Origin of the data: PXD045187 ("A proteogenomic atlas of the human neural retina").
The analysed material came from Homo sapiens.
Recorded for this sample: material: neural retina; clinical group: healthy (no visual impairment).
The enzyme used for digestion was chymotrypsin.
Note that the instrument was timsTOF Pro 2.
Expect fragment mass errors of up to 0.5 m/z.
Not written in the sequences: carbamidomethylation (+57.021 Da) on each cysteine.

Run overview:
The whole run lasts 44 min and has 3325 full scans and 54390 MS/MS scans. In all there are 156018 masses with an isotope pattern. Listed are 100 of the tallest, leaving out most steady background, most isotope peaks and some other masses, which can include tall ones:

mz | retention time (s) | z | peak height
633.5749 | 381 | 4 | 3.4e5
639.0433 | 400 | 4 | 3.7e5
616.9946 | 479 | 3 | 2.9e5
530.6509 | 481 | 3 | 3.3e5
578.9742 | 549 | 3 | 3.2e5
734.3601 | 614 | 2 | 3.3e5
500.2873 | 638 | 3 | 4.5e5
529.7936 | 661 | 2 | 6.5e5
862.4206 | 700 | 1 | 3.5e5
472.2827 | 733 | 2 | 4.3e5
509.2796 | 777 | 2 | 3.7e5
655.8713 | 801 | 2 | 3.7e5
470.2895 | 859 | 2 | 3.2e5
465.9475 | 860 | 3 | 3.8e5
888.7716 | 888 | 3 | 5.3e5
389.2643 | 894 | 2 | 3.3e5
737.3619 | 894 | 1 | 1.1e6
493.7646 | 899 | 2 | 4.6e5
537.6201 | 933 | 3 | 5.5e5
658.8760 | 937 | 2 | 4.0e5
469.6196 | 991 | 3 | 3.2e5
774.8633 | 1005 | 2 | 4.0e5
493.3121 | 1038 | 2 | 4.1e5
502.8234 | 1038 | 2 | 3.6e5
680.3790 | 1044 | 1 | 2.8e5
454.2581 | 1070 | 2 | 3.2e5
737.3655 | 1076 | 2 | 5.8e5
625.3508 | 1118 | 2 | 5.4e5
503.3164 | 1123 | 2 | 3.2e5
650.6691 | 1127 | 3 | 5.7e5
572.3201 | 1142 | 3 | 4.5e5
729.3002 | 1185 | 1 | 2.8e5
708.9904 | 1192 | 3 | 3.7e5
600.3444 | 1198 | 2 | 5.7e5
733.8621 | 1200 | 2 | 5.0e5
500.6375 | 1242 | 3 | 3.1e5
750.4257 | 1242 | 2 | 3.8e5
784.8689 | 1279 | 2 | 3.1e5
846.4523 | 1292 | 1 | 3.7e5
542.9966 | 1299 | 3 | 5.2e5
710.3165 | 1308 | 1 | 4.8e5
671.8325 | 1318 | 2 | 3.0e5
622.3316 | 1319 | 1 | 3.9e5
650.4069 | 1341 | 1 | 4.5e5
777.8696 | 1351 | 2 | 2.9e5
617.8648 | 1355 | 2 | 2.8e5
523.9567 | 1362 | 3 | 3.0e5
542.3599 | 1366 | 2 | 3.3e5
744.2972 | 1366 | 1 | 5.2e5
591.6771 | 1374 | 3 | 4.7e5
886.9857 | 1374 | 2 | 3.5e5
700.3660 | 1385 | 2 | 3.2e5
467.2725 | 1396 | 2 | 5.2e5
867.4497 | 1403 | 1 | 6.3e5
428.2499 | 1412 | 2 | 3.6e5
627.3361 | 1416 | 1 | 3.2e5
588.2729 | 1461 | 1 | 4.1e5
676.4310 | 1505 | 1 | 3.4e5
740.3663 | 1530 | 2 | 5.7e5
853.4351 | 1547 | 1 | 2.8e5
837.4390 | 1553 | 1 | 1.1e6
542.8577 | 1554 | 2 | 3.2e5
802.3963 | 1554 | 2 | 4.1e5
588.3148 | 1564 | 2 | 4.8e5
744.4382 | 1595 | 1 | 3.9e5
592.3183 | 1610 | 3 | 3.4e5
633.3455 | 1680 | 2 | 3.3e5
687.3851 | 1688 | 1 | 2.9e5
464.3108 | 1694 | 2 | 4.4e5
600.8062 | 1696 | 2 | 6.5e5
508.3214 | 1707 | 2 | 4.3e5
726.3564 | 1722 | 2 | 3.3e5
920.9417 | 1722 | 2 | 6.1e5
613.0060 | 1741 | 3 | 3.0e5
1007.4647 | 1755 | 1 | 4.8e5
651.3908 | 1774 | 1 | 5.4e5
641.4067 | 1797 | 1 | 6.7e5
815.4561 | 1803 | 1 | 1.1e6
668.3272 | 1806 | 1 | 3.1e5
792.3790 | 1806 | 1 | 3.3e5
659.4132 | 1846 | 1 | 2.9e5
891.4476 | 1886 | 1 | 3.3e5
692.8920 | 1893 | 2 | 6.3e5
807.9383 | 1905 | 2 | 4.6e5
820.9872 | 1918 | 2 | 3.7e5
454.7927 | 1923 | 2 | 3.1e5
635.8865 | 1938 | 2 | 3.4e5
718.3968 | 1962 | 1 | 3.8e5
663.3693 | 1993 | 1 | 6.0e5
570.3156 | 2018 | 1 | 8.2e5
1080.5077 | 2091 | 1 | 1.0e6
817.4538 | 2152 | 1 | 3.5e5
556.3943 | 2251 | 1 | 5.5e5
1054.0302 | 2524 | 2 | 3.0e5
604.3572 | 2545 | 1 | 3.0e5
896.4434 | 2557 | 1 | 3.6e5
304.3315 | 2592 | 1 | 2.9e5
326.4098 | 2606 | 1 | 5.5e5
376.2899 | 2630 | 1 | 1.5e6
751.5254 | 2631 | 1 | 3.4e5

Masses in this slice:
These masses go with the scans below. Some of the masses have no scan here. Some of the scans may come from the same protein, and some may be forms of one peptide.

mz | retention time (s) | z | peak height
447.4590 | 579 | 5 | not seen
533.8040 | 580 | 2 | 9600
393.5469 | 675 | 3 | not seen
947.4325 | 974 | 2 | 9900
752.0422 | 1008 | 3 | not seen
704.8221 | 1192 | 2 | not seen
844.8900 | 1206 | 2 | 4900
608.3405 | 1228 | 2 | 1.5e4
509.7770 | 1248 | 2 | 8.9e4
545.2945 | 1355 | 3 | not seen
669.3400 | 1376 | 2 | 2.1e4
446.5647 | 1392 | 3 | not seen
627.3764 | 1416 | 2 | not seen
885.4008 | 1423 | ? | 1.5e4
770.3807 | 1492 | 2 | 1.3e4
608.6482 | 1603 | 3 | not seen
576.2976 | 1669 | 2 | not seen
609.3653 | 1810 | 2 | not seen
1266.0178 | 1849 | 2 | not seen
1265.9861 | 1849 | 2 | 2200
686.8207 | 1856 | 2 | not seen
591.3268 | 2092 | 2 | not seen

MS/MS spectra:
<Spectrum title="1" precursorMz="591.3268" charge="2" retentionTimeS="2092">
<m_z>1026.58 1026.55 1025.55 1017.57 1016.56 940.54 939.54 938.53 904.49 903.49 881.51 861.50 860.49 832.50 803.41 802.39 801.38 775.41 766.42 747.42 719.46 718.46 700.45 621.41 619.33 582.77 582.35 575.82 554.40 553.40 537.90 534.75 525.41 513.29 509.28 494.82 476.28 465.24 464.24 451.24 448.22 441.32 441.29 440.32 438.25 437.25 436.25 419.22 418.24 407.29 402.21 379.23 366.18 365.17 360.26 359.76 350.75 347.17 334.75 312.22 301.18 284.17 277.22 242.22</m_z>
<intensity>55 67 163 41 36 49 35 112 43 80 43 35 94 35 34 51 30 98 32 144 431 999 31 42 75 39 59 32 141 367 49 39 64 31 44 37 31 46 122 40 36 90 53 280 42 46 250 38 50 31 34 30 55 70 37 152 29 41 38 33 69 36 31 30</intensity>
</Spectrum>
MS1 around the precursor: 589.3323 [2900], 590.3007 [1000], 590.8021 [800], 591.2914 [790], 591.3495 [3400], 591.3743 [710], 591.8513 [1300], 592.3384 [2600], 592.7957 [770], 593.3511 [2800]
Putative peptide: GVSGYPTLKIF
Confidence in the match: fairly high, 90%
Other contenders: n/a
Peak identities: y3 407.29, y5 621.41, y6 718.46, y6^2 359.76, y7 881.51, y8 938.53, y9 1025.55, b4 301.18, b5 464.24, b8 775.41, b9 903.49, b10 1016.56, y6-H2O 700.45, a5 436.25, a8 747.42, b5 13C 465.24, y6 13C 719.46, b9 13C 904.49, y8 13C 939.54, y9 13C 1026.55

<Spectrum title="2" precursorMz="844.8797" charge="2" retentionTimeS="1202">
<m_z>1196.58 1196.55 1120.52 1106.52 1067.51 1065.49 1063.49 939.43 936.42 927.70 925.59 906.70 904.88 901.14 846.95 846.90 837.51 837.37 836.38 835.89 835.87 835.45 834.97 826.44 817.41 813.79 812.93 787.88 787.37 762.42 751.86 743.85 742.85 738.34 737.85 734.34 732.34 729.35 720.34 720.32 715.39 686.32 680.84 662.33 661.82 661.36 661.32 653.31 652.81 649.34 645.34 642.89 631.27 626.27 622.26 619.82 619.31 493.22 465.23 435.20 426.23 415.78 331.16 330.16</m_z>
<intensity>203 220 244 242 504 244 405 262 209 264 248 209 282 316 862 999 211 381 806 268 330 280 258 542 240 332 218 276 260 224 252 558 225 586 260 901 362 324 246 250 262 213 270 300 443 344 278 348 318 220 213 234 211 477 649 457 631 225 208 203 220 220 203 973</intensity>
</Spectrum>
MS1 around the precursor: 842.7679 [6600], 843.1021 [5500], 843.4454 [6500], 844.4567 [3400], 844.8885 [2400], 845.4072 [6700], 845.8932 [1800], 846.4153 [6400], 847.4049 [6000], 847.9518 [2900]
Putative peptide: DVDYEKNAKGSNYW
Confidence in the match: high, 99%
Other contenders: n/a
Peak identities: y5 626.27, y8 939.43, y9 1067.51, y10 1196.55, y12^2 737.85, y13^2 787.37, b3 330.16, b4 493.22, b5 622.26, b9 1063.49, b10 1120.52, b12^2 661.36, b13^2 742.85, b6-H2O 732.34, a4 or y3-NH3 465.23, parent-H2O^2 835.87

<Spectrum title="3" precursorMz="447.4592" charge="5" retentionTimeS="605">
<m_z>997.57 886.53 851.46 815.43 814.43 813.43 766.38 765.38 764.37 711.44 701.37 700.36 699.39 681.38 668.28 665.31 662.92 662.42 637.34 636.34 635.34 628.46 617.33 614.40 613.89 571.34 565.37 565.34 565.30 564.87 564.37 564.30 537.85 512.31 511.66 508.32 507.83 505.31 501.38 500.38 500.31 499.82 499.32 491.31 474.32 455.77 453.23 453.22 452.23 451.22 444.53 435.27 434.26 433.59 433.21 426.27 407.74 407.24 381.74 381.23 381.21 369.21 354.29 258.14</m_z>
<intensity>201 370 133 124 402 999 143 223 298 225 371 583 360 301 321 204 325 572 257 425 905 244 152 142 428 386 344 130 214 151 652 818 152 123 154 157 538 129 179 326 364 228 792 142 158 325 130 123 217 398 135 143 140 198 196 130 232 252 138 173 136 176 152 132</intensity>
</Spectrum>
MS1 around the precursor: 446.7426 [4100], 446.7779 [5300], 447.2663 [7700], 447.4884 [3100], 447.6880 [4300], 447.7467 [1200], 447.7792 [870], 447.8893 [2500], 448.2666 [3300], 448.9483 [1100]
Putative peptide: LQREATNPPVIQEEKPKKK
Confidence in the match: high, 99%
Other contenders: n/a
Peak identities: y4 500.38, y5 628.46, y7 886.53, y8^2 507.83, y9^2 564.30, y10^2 613.89, y11^2 662.42, b6 699.39, b7 813.43, b7^2 407.24, b8^2 455.77, y2-NH3 258.14, y8-NH3 997.57, b3-NH3 381.23, b6-H2O 681.38, b7 13C 814.43

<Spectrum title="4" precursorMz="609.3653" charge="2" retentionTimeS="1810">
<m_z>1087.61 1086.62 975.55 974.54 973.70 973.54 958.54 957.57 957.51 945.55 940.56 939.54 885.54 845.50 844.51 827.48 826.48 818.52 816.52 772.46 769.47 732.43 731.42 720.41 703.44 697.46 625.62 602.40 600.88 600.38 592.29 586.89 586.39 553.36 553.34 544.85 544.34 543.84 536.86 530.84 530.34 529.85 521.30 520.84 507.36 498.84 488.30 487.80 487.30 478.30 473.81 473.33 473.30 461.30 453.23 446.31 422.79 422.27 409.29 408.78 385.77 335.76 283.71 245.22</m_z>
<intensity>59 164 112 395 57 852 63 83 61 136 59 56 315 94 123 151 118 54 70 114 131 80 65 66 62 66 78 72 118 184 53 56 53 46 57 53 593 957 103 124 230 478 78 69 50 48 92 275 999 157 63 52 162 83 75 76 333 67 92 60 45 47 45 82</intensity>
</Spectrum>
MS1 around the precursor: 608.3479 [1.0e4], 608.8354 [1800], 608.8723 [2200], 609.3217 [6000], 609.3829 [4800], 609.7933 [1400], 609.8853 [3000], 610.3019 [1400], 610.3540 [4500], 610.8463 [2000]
Putative peptide: FGKLREIELL
Confidence in the match: high, 99%
Other contenders: n/a
Peak identities: y2 245.22, y4 487.30, y6 772.46, y7 885.54, y8^2 507.36, b4 446.31, b5 602.40, b6 731.42, b7 844.51, b7^2 422.79, b8 973.54, b9 1086.62, b9^2 543.84, b7-H2O 826.48, b7-NH3 827.48, a6 703.44, a7 816.52, a8 945.55, parent-H2O^2 600.38, b9 13C 1087.61

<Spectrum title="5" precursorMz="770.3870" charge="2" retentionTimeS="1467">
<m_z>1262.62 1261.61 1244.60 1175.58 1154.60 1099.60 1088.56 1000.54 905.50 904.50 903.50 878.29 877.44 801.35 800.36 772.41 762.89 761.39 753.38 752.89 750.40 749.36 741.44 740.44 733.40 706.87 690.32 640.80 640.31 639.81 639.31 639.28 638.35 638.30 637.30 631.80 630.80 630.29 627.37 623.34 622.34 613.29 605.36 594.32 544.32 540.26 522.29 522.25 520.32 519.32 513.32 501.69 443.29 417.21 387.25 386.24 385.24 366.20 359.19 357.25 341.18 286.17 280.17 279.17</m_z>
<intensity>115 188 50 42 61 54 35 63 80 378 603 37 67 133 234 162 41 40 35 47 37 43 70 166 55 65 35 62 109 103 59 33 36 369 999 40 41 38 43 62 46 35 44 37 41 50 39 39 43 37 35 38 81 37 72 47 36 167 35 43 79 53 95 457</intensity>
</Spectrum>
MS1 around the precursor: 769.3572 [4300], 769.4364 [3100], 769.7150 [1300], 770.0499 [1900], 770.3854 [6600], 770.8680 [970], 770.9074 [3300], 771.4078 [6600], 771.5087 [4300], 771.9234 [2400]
Putative peptide: VADVKNLYPSSSPY
Confidence in the match: high, 99%
Other contenders: n/a
Peak identities: y2 279.17, y3 366.20, y5 540.26, y6 637.30, y7 800.36, b3 286.17, b4 385.24, b5 513.32, b6 627.37, b7 740.44, b8 903.50, b9 1000.54, b12 1261.61, y5-H2O 522.25, b8-H2O^2 443.29, b12-NH3 1244.60, a4 357.25, parent-H2O^2 761.39, y6 13C 638.30, b7 13C 741.44, y7 13C 801.35, b8 13C 904.50, b12 13C 1262.62

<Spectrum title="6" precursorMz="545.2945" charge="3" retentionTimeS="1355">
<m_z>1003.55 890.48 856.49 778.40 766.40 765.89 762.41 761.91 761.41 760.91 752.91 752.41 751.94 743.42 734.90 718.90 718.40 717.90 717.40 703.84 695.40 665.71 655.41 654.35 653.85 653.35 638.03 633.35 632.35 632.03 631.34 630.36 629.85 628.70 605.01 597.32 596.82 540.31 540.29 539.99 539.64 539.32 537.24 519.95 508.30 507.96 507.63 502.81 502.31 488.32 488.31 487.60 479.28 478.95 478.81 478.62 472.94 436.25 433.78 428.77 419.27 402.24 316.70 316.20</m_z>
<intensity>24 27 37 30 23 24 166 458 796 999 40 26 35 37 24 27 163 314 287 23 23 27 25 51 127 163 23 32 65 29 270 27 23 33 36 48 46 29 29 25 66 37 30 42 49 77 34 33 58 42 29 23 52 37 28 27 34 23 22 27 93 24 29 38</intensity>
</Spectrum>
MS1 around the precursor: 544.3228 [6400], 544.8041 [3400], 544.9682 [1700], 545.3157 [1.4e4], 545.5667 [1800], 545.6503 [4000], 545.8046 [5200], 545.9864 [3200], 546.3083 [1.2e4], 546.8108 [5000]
Putative peptide: ISKIREEFPDRIM
Confidence in the match: high, 99%
Other contenders: n/a
Peak identities: y3 419.27, y5 631.34, y6 778.40, y10^2 653.35, y11^2 717.40, y12^2 760.91, b7 856.49, b8 1003.55

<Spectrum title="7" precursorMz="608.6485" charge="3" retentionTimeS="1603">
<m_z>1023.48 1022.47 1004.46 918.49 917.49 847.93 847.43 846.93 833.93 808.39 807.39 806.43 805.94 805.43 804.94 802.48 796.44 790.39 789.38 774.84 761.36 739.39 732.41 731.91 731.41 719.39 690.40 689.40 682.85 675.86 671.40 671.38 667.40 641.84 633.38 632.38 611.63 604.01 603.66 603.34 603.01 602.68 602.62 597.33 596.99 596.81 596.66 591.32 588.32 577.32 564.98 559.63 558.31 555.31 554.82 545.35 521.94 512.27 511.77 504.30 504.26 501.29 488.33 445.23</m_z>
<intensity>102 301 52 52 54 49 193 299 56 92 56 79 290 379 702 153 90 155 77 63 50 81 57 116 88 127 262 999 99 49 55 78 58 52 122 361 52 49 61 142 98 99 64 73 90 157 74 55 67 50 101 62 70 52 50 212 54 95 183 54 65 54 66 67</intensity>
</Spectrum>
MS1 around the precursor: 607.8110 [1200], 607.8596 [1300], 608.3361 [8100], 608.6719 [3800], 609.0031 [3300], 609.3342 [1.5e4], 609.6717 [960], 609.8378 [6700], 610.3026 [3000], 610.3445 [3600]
Putative peptide: SQFEKVSTDLGSGDKIL
Confidence in the match: high, 99%
Other contenders: n/a
Peak identities: y4 488.33, y5 545.35, y6 632.38, y7 689.40, y8 802.48, y9 917.49, y14^2 731.41, y15^2 804.94, b6 719.39, b9 1022.47, b9^2 511.77, b11^2 596.81, b15^2 790.39, b16^2 846.93, y7-H2O 671.38, b7-NH3 789.38, b9-H2O 1004.46, y6 13C 633.38, y7 13C 690.40, b9 13C 1023.48

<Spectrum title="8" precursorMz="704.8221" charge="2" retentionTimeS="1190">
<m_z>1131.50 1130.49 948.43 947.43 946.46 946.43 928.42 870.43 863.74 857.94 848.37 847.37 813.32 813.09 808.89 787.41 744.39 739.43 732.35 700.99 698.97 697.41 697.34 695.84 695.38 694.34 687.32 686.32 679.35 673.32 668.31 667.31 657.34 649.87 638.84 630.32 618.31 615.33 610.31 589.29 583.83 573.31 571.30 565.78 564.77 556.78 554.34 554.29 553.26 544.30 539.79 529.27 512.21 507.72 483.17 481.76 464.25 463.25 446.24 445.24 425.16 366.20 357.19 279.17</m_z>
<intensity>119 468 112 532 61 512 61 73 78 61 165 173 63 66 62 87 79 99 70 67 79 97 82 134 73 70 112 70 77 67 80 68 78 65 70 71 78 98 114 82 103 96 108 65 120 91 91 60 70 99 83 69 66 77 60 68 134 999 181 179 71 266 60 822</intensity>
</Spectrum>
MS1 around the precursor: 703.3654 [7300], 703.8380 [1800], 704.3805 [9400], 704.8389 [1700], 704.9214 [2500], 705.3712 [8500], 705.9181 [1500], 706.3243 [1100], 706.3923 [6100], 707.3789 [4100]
Putative peptide: KMDATANDVPSPY
Confidence in the match: high, 99%
Other contenders: n/a
Peak identities: y2 279.17, y3 366.20, y4 463.25, b4 446.24, b6 618.31, b7 732.35, b8 847.37, b9 946.43, b11 1130.49, y4-H2O 445.24, y5-H2O 544.30, b3-H2O 357.19, b5-H2O 529.27, b9-H2O 928.42, parent-H2O^2 695.84, y4 13C 464.25

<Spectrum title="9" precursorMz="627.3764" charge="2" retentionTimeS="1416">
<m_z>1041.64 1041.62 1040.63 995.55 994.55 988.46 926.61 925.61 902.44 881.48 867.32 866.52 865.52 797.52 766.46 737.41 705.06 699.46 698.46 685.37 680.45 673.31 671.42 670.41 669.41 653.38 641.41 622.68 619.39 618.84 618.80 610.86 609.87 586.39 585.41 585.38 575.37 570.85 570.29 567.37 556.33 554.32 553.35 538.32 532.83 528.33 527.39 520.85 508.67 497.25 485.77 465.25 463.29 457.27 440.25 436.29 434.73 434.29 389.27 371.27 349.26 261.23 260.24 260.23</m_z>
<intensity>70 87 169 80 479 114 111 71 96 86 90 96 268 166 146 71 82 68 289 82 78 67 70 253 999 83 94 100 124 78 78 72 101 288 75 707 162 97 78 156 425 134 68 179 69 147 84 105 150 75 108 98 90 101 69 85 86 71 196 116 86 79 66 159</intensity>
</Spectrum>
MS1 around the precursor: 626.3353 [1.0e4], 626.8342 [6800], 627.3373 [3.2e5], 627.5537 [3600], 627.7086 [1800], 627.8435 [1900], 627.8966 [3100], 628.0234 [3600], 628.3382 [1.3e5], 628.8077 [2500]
Putative peptide: NVDKVIPVEKL
Confidence in the match: high, 99%
Other contenders: n/a
Peak identities: y2 260.23, y3 389.27, y5 585.38, y6 698.46, y7 797.52, y8 925.61, y8^2 463.29, y9 1040.63, y9^2 520.85, y10^2 570.29, b4 457.27, b5 556.33, b6 669.41, b7 766.46, b8 865.52, b9 994.55, y3-H2O 371.27, y5-H2O 567.37, y6-H2O 680.45, b4-NH3 440.25, b5-H2O 538.32, a5 528.33, a6 641.41, b6 13C 670.41, y6 13C 699.46, b8 13C 866.52, b9 13C 995.55, y9 13C 1041.62

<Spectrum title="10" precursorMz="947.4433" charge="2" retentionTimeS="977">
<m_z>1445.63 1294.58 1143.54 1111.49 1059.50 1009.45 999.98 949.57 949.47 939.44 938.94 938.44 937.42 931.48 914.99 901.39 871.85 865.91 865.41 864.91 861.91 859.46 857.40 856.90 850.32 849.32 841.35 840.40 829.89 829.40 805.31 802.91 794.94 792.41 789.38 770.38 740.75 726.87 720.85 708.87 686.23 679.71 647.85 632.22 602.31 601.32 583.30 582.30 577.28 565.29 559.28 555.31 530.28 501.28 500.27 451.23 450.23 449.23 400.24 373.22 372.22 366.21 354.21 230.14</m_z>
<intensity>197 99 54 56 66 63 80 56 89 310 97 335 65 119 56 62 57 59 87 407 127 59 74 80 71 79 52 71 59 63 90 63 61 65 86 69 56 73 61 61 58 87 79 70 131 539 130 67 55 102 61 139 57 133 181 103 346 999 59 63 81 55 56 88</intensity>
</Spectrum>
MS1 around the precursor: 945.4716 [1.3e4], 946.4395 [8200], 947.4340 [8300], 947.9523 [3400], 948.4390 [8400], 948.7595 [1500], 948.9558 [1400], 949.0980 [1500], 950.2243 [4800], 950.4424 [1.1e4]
Putative peptide: TAAQGATPSTKESSQPDAF
Confidence in the match: high, 99%
Other contenders: n/a
Peak identities: y4 449.23, y5 577.28, y10^2 555.31, b4 372.22, b6 500.27, b7 601.32, b12 1143.54, b15 1445.63, b17^2 829.40, b18^2 864.91, y5-H2O 559.28, b4-H2O 354.21, b7-H2O 583.30, parent-H2O^2 938.44, y4 13C 450.23, b7 13C 602.31

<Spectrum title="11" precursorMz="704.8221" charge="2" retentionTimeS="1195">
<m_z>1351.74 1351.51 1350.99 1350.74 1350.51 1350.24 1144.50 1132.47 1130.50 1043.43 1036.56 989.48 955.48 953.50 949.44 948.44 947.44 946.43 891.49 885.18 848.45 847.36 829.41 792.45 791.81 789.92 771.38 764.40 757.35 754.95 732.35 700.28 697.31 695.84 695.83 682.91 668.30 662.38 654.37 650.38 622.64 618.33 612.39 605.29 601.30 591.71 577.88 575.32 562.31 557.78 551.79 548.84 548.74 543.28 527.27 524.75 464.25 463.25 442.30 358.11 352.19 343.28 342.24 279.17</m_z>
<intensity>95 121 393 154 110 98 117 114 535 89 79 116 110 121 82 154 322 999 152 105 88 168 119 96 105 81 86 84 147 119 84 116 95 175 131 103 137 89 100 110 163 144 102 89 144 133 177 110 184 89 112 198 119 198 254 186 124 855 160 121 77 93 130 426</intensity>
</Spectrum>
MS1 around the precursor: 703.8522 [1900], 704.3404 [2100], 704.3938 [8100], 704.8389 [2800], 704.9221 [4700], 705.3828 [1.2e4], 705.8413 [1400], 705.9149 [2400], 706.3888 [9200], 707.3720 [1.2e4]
The same precursor as scan 8 and at about the same time. Shared peaks include scan 8's b6, b7, b8, b9, b11, y2 and y4.
Putative peptide: KMDATANDVPSPY
Confidence in the match: high, 99%
Other contenders: n/a
Peak identities: y2 279.17, y4 463.25, y5 562.31, b6 618.33, b7 732.35, b8 847.36, b9 946.43, b10 1043.43, b11 1130.50, y11-NH3 1132.47, b3-NH3 358.11, b6-NH3 601.30, b8-H2O 829.41, parent-H2O^2 695.84, y4 13C 464.25, b8 13C 848.45, b9 13C 947.44

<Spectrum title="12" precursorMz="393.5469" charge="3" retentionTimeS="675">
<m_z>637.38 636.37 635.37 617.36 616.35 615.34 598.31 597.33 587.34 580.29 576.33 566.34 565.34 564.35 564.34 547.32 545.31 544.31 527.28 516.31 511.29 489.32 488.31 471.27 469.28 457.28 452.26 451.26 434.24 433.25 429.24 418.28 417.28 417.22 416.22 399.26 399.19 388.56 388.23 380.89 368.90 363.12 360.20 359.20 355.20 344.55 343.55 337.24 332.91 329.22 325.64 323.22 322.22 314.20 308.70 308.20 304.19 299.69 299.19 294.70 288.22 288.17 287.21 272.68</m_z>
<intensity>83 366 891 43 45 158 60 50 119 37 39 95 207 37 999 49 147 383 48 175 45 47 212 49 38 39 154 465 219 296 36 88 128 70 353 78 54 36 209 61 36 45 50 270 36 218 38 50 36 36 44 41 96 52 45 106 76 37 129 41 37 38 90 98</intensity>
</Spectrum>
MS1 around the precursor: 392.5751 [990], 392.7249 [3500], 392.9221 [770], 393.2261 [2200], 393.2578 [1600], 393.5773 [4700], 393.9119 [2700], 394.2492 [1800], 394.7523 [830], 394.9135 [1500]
Putative peptide: SRDGKALERF
Confidence in the match: high, 99%
Other contenders: n/a
Peak identities: y2 322.22, y3 451.26, y4 564.34, y5 635.37, b3 359.20, b4 416.22, b5 544.31, b5^2 272.68, b6 615.34, b6^2 308.20, y3-H2O 433.25, b6-H2O^2 299.19, b3 13C 360.20, b4 13C 417.22, y3 13C 452.26, b5 13C 545.31, b6 13C 616.35, y5 13C 636.37

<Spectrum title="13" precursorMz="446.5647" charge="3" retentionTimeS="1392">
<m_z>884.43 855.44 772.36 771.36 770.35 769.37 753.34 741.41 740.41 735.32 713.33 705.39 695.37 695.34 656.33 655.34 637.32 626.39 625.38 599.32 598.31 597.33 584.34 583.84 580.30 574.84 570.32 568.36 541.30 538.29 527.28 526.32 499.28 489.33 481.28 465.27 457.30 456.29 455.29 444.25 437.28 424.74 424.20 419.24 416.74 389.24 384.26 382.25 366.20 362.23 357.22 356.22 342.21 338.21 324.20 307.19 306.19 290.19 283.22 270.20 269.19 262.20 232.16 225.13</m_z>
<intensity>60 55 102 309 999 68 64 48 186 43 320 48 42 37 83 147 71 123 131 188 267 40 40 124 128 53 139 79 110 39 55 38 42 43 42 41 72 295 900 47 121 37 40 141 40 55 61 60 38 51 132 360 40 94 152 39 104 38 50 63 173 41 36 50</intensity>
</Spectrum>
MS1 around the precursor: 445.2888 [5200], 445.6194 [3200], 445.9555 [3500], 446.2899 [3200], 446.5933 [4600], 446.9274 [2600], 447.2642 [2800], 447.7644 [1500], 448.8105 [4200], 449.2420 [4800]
Putative peptide: DGPRTADGIVSHL
Confidence in the match: high, 99%
Other contenders: n/a
Peak identities: y2 269.19, y3 356.22, y4 455.29, y5 568.36, y6 625.38, y7 740.41, b5 527.28, b6 598.31, b7 713.33, b8 770.35, y3-H2O 338.21, y4-H2O 437.28, b6-H2O 580.30, b7-H2O 695.37, b8-NH3 753.34, y4 13C 456.29, y7 13C 741.41, b8 13C 771.36

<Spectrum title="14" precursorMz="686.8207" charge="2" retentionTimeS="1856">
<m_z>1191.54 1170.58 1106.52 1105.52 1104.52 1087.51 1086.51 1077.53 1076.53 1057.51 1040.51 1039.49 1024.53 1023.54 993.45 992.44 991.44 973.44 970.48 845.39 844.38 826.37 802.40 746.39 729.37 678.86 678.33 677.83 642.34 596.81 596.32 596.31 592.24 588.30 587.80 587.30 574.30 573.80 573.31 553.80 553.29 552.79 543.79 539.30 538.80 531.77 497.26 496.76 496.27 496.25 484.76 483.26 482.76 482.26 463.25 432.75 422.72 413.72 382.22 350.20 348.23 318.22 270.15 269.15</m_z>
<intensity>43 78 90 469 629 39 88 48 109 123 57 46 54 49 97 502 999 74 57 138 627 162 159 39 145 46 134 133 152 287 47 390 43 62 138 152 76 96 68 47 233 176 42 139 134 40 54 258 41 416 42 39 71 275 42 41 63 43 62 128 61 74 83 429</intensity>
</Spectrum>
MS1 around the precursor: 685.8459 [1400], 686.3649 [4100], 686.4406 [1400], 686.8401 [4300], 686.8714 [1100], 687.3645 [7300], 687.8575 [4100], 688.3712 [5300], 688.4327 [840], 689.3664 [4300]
Putative peptide: EGGRELSDFISY
Confidence in the match: fairly high, 95%
Other contenders: n/a
Peak identities: y2 269.15, y7 844.38, b6 642.34, b7 729.37, b9 991.44, b9^2 496.25, b10 1104.52, b10^2 552.79, b11 1191.54, b11^2 596.31, b10-H2O 1086.51, a10 1076.53, b8-H2O or y7-H2O 826.37, parent-H2O^2 677.83, y7 13C 845.39, b9 13C 992.44, b10 13C 1105.52

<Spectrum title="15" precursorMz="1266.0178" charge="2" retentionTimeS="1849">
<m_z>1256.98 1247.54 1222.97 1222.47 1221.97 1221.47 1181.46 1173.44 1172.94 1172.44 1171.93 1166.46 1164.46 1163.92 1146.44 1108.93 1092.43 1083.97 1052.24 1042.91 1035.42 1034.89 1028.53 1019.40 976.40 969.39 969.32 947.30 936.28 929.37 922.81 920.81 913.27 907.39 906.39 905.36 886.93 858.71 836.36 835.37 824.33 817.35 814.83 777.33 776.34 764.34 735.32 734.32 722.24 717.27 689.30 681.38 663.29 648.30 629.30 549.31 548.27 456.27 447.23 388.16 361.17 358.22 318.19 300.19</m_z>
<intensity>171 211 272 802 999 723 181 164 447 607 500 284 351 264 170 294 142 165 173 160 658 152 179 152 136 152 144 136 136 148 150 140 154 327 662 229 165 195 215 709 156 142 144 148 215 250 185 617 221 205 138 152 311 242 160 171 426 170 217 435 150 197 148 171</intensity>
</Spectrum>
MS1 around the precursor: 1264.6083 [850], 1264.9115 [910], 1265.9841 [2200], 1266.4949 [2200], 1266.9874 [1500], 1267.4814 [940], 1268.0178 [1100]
Putative peptide: QQYQDATAEEGEFEEEAEEEVA
Confidence in the match: high, 99%
Other contenders: n/a
Peak identities: y3 318.19, y4 447.23, y7 776.34, y8 905.36, y10 1181.46, b4 548.27, b5 663.29, b6 734.32, b7 835.37, b8 906.39, b9 1035.42, b10 1164.46, b11 1221.47, y3-H2O 300.19, y6-H2O 629.30, b6-NH3 717.27, b7-H2O 817.35, b10-H2O 1146.44, parent-H2O^2 1256.98, b4 13C 549.31, b6 13C 735.32, b7 13C 836.36, b8 13C 907.39

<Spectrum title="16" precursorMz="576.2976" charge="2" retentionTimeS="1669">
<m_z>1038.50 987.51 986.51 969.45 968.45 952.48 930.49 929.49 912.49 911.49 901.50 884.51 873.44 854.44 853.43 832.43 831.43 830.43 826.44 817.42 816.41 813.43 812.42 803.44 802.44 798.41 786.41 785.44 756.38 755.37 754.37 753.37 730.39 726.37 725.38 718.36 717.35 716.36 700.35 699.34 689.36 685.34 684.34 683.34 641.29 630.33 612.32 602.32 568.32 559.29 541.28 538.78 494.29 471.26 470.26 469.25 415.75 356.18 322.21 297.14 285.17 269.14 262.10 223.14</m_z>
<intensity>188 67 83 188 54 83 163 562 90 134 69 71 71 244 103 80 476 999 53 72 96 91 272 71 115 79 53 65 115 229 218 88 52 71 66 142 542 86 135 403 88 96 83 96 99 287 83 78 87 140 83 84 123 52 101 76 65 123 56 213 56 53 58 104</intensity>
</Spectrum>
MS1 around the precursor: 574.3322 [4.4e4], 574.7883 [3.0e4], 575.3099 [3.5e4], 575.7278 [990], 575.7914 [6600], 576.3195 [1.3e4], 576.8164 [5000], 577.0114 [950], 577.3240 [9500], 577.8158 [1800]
Putative peptide: ISDKDASIVGF
Confidence in the match: high, 99%
Other contenders: n/a
Peak identities: y2 223.14, y3 322.21, y10 1038.50, b5 559.29, b6 630.33, b7 717.35, b8 830.43, b8^2 415.75, b9 929.49, b10 986.51, b5-H2O 541.28, b6-H2O 612.32, b7-H2O 699.34, b8-H2O 812.42, b9-H2O 911.49, b10-H2O 968.45, b10-NH3 969.45, a6 602.32, a7 689.36, a8 802.44, a9 901.50, b7 13C 718.36, b8 13C 831.43, b9 13C 930.49

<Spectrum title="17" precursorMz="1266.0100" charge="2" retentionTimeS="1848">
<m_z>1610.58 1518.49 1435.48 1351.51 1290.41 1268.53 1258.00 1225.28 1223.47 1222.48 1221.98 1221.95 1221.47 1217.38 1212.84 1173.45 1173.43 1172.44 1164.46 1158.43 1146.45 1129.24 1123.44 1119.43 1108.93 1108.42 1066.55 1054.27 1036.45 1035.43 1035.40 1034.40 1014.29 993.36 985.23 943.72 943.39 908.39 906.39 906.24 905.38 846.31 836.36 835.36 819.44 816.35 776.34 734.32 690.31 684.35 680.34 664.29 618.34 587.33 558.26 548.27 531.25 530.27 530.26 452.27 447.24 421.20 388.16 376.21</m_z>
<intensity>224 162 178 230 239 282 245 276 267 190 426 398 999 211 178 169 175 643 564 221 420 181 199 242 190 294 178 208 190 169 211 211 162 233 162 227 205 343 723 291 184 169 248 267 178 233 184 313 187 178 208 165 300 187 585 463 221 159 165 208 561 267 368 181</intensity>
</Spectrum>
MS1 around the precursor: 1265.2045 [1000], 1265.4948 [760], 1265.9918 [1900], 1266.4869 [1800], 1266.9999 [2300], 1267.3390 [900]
The same precursor as scan 15 and at about the same time. Shared peaks include scan 15's b7, b8, b9, b10, b11, y4, y7 and y8.
Putative peptide: QQYQDATAEEGEFEEEAEEEVA
Confidence in the match: high, 99%
Other contenders: n/a
Peak identities: y4 447.24, y7 776.34, y8 905.38, y9 1034.40, b4 548.27, b6 734.32, b7 835.36, b8 906.39, b9 1035.40, b10 1164.46, b11 1221.47, y5-H2O 558.26, b4-H2O 530.26, b4-NH3 531.25, b10-H2O 1146.45

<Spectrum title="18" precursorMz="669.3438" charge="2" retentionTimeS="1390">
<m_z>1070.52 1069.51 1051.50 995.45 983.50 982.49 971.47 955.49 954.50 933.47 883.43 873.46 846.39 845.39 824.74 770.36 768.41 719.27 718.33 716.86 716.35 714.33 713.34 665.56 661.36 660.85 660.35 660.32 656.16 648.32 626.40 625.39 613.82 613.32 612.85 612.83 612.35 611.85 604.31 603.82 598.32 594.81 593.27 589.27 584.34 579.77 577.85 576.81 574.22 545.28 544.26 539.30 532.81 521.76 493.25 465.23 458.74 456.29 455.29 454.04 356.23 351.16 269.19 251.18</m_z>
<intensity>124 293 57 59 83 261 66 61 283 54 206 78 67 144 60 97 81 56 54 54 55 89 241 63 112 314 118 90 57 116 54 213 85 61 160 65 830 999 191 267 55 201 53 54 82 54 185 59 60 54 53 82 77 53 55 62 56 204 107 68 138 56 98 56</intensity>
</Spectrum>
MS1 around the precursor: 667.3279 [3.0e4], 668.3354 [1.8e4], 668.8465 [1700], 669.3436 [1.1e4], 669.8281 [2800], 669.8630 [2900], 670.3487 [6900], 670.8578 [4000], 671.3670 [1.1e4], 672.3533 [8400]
Same neutral mass as scan 13, in a different charge state and at about the same time. Shared peaks include scan 13's b6, b7, b8, y2, y3, y4 and y6.
Putative peptide: DGPRTADGIVSHL
Confidence in the match: high, 99%
Other contenders: n/a
Peak identities: y2 269.19, y3 356.23, y4 455.29, y6 625.39, y12^2 611.85, b6 598.32, b7 713.34, b8 770.36, b9 883.43, b10 982.49, b11 1069.51, b12^2 603.82, y2-H2O 251.18, a10 954.50, parent-H2O^2 660.35, y6 13C 626.40, b7 13C 714.33, b10 13C 983.50, b11 13C 1070.52

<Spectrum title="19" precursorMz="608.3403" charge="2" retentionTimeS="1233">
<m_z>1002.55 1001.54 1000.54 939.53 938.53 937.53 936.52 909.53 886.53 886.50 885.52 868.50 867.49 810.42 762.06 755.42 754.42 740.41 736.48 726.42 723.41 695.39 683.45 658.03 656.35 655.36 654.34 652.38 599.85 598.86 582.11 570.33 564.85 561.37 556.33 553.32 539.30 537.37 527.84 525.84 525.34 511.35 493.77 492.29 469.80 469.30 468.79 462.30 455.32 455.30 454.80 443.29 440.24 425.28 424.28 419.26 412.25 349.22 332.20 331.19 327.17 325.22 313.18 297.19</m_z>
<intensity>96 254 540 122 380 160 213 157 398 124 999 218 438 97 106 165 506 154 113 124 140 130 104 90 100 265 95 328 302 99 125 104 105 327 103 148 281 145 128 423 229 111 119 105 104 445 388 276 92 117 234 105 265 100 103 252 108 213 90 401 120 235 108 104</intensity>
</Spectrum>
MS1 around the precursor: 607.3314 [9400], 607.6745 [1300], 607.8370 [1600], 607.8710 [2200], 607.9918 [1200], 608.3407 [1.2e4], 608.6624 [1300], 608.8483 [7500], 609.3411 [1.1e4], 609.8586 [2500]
Putative peptide: SKDPNIVIAKM
Confidence in the match: high, 99%
Other contenders: n/a
Peak identities: y3 349.22, y4 462.30, y5 561.37, y8 885.52, y8^2 443.29, y9 1000.54, y10^2 564.85, b3 331.19, b6 655.36, b7 754.42, b8 867.49, b9 938.53, b3-H2O 313.18, b7-H2O 736.48, b6 13C 656.35, b7 13C 755.42, y8 13C 886.50, b9 13C 939.53, y9 13C 1001.54

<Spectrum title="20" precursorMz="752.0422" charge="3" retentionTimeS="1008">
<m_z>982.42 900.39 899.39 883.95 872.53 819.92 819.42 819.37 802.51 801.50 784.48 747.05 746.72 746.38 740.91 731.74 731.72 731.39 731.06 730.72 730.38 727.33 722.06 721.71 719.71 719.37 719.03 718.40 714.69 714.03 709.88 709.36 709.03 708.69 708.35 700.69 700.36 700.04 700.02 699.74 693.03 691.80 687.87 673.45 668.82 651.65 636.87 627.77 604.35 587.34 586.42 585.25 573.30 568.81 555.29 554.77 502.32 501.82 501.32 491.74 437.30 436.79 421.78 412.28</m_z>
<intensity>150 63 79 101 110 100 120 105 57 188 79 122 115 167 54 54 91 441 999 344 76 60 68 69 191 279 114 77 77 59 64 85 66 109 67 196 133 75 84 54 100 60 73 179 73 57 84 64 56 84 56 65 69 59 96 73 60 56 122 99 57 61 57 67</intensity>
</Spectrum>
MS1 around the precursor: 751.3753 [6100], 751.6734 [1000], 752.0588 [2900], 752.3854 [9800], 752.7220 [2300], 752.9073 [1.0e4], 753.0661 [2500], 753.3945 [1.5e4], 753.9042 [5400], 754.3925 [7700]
Putative peptide: VGM(ox)GQKDSYVGDEAQSKRGIL
Confidence in the match: fairly high, 90%
Other contenders: n/a
Peak identities: y6 673.45, y7 801.50, y8 872.53, y9^2 501.32, y11^2 587.34, y12^2 636.87, y16^2 883.95, y19^3 700.36, b9 982.42, b9^2 491.74, b13^2 691.80, b14^2 727.33, b20^3 708.69, y7-NH3 784.48, b8 or y15^2 819.37, parent-H2O^3 746.38, y7 13C 802.51

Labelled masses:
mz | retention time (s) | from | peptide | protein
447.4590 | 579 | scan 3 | LQREATNPPVIQEEKPKKK | PDIA3
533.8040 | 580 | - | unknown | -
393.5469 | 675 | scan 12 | SRDGKALERF | PDIA3
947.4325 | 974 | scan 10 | TAAQGATPSTKESSQPDAF | NUP214
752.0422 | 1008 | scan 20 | VGM(ox)GQKDSYVGDEAQSKRGIL | -
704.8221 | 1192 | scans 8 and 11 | KMDATANDVPSPY | PDIA3
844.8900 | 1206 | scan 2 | DVDYEKNAKGSNYW | PDIA3
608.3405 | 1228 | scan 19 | SKDPNIVIAKM | PDIA3
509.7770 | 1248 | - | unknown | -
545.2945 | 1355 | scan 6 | ISKIREEFPDRIM | TUBB4A (or a close relative)
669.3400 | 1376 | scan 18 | DGPRTADGIVSHL | PDIA3
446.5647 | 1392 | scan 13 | DGPRTADGIVSHL | PDIA3
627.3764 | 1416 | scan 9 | NVDKVIPVEKL | MAPRE2
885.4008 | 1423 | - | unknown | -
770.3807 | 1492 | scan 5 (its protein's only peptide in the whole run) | VADVKNLYPSSSPY | SUGT1 (rests on one peptide)
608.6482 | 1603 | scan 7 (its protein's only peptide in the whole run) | SQFEKVSTDLGSGDKIL | LZIC (rests on one peptide)
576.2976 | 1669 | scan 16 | ISDKDASIVGF | PDIA3
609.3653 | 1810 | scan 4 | FGKLREIELL | MAPRE2
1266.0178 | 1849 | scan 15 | QQYQDATAEEGEFEEEAEEEVA | TUBB4A
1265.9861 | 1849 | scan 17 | QQYQDATAEEGEFEEEAEEEVA | TUBB4A
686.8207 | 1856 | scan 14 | EGGRELSDFISY | PDIA3
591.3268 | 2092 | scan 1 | GVSGYPTLKIF | PDIA3

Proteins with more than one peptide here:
- Scans 1, 2, 3, 8, 11, 12, 13, 14, 16, 18 and 19: 9 peptides of Protein disulfide-isomerase A3 (PDIA3, P30101). These scans cover residues 96-106, 116-128, 149-159, 266-279, 343-352, 424-445 and 468-498 of its 505 residues.
- Scans 4 and 9: 2 peptides of Microtubule-associated protein RP/EB family member 2 (MAPRE2, Q15555). These scans cover residues 129-139 and 269-278 of its 327 residues.
- Scans 6, 15 and 17: 2 peptides of Tubulin beta-4A chain (TUBB4A, P04350). These scans cover residues 152-164 and 423-444 of its 444 residues. 1 of the peptides could also come from a close relative.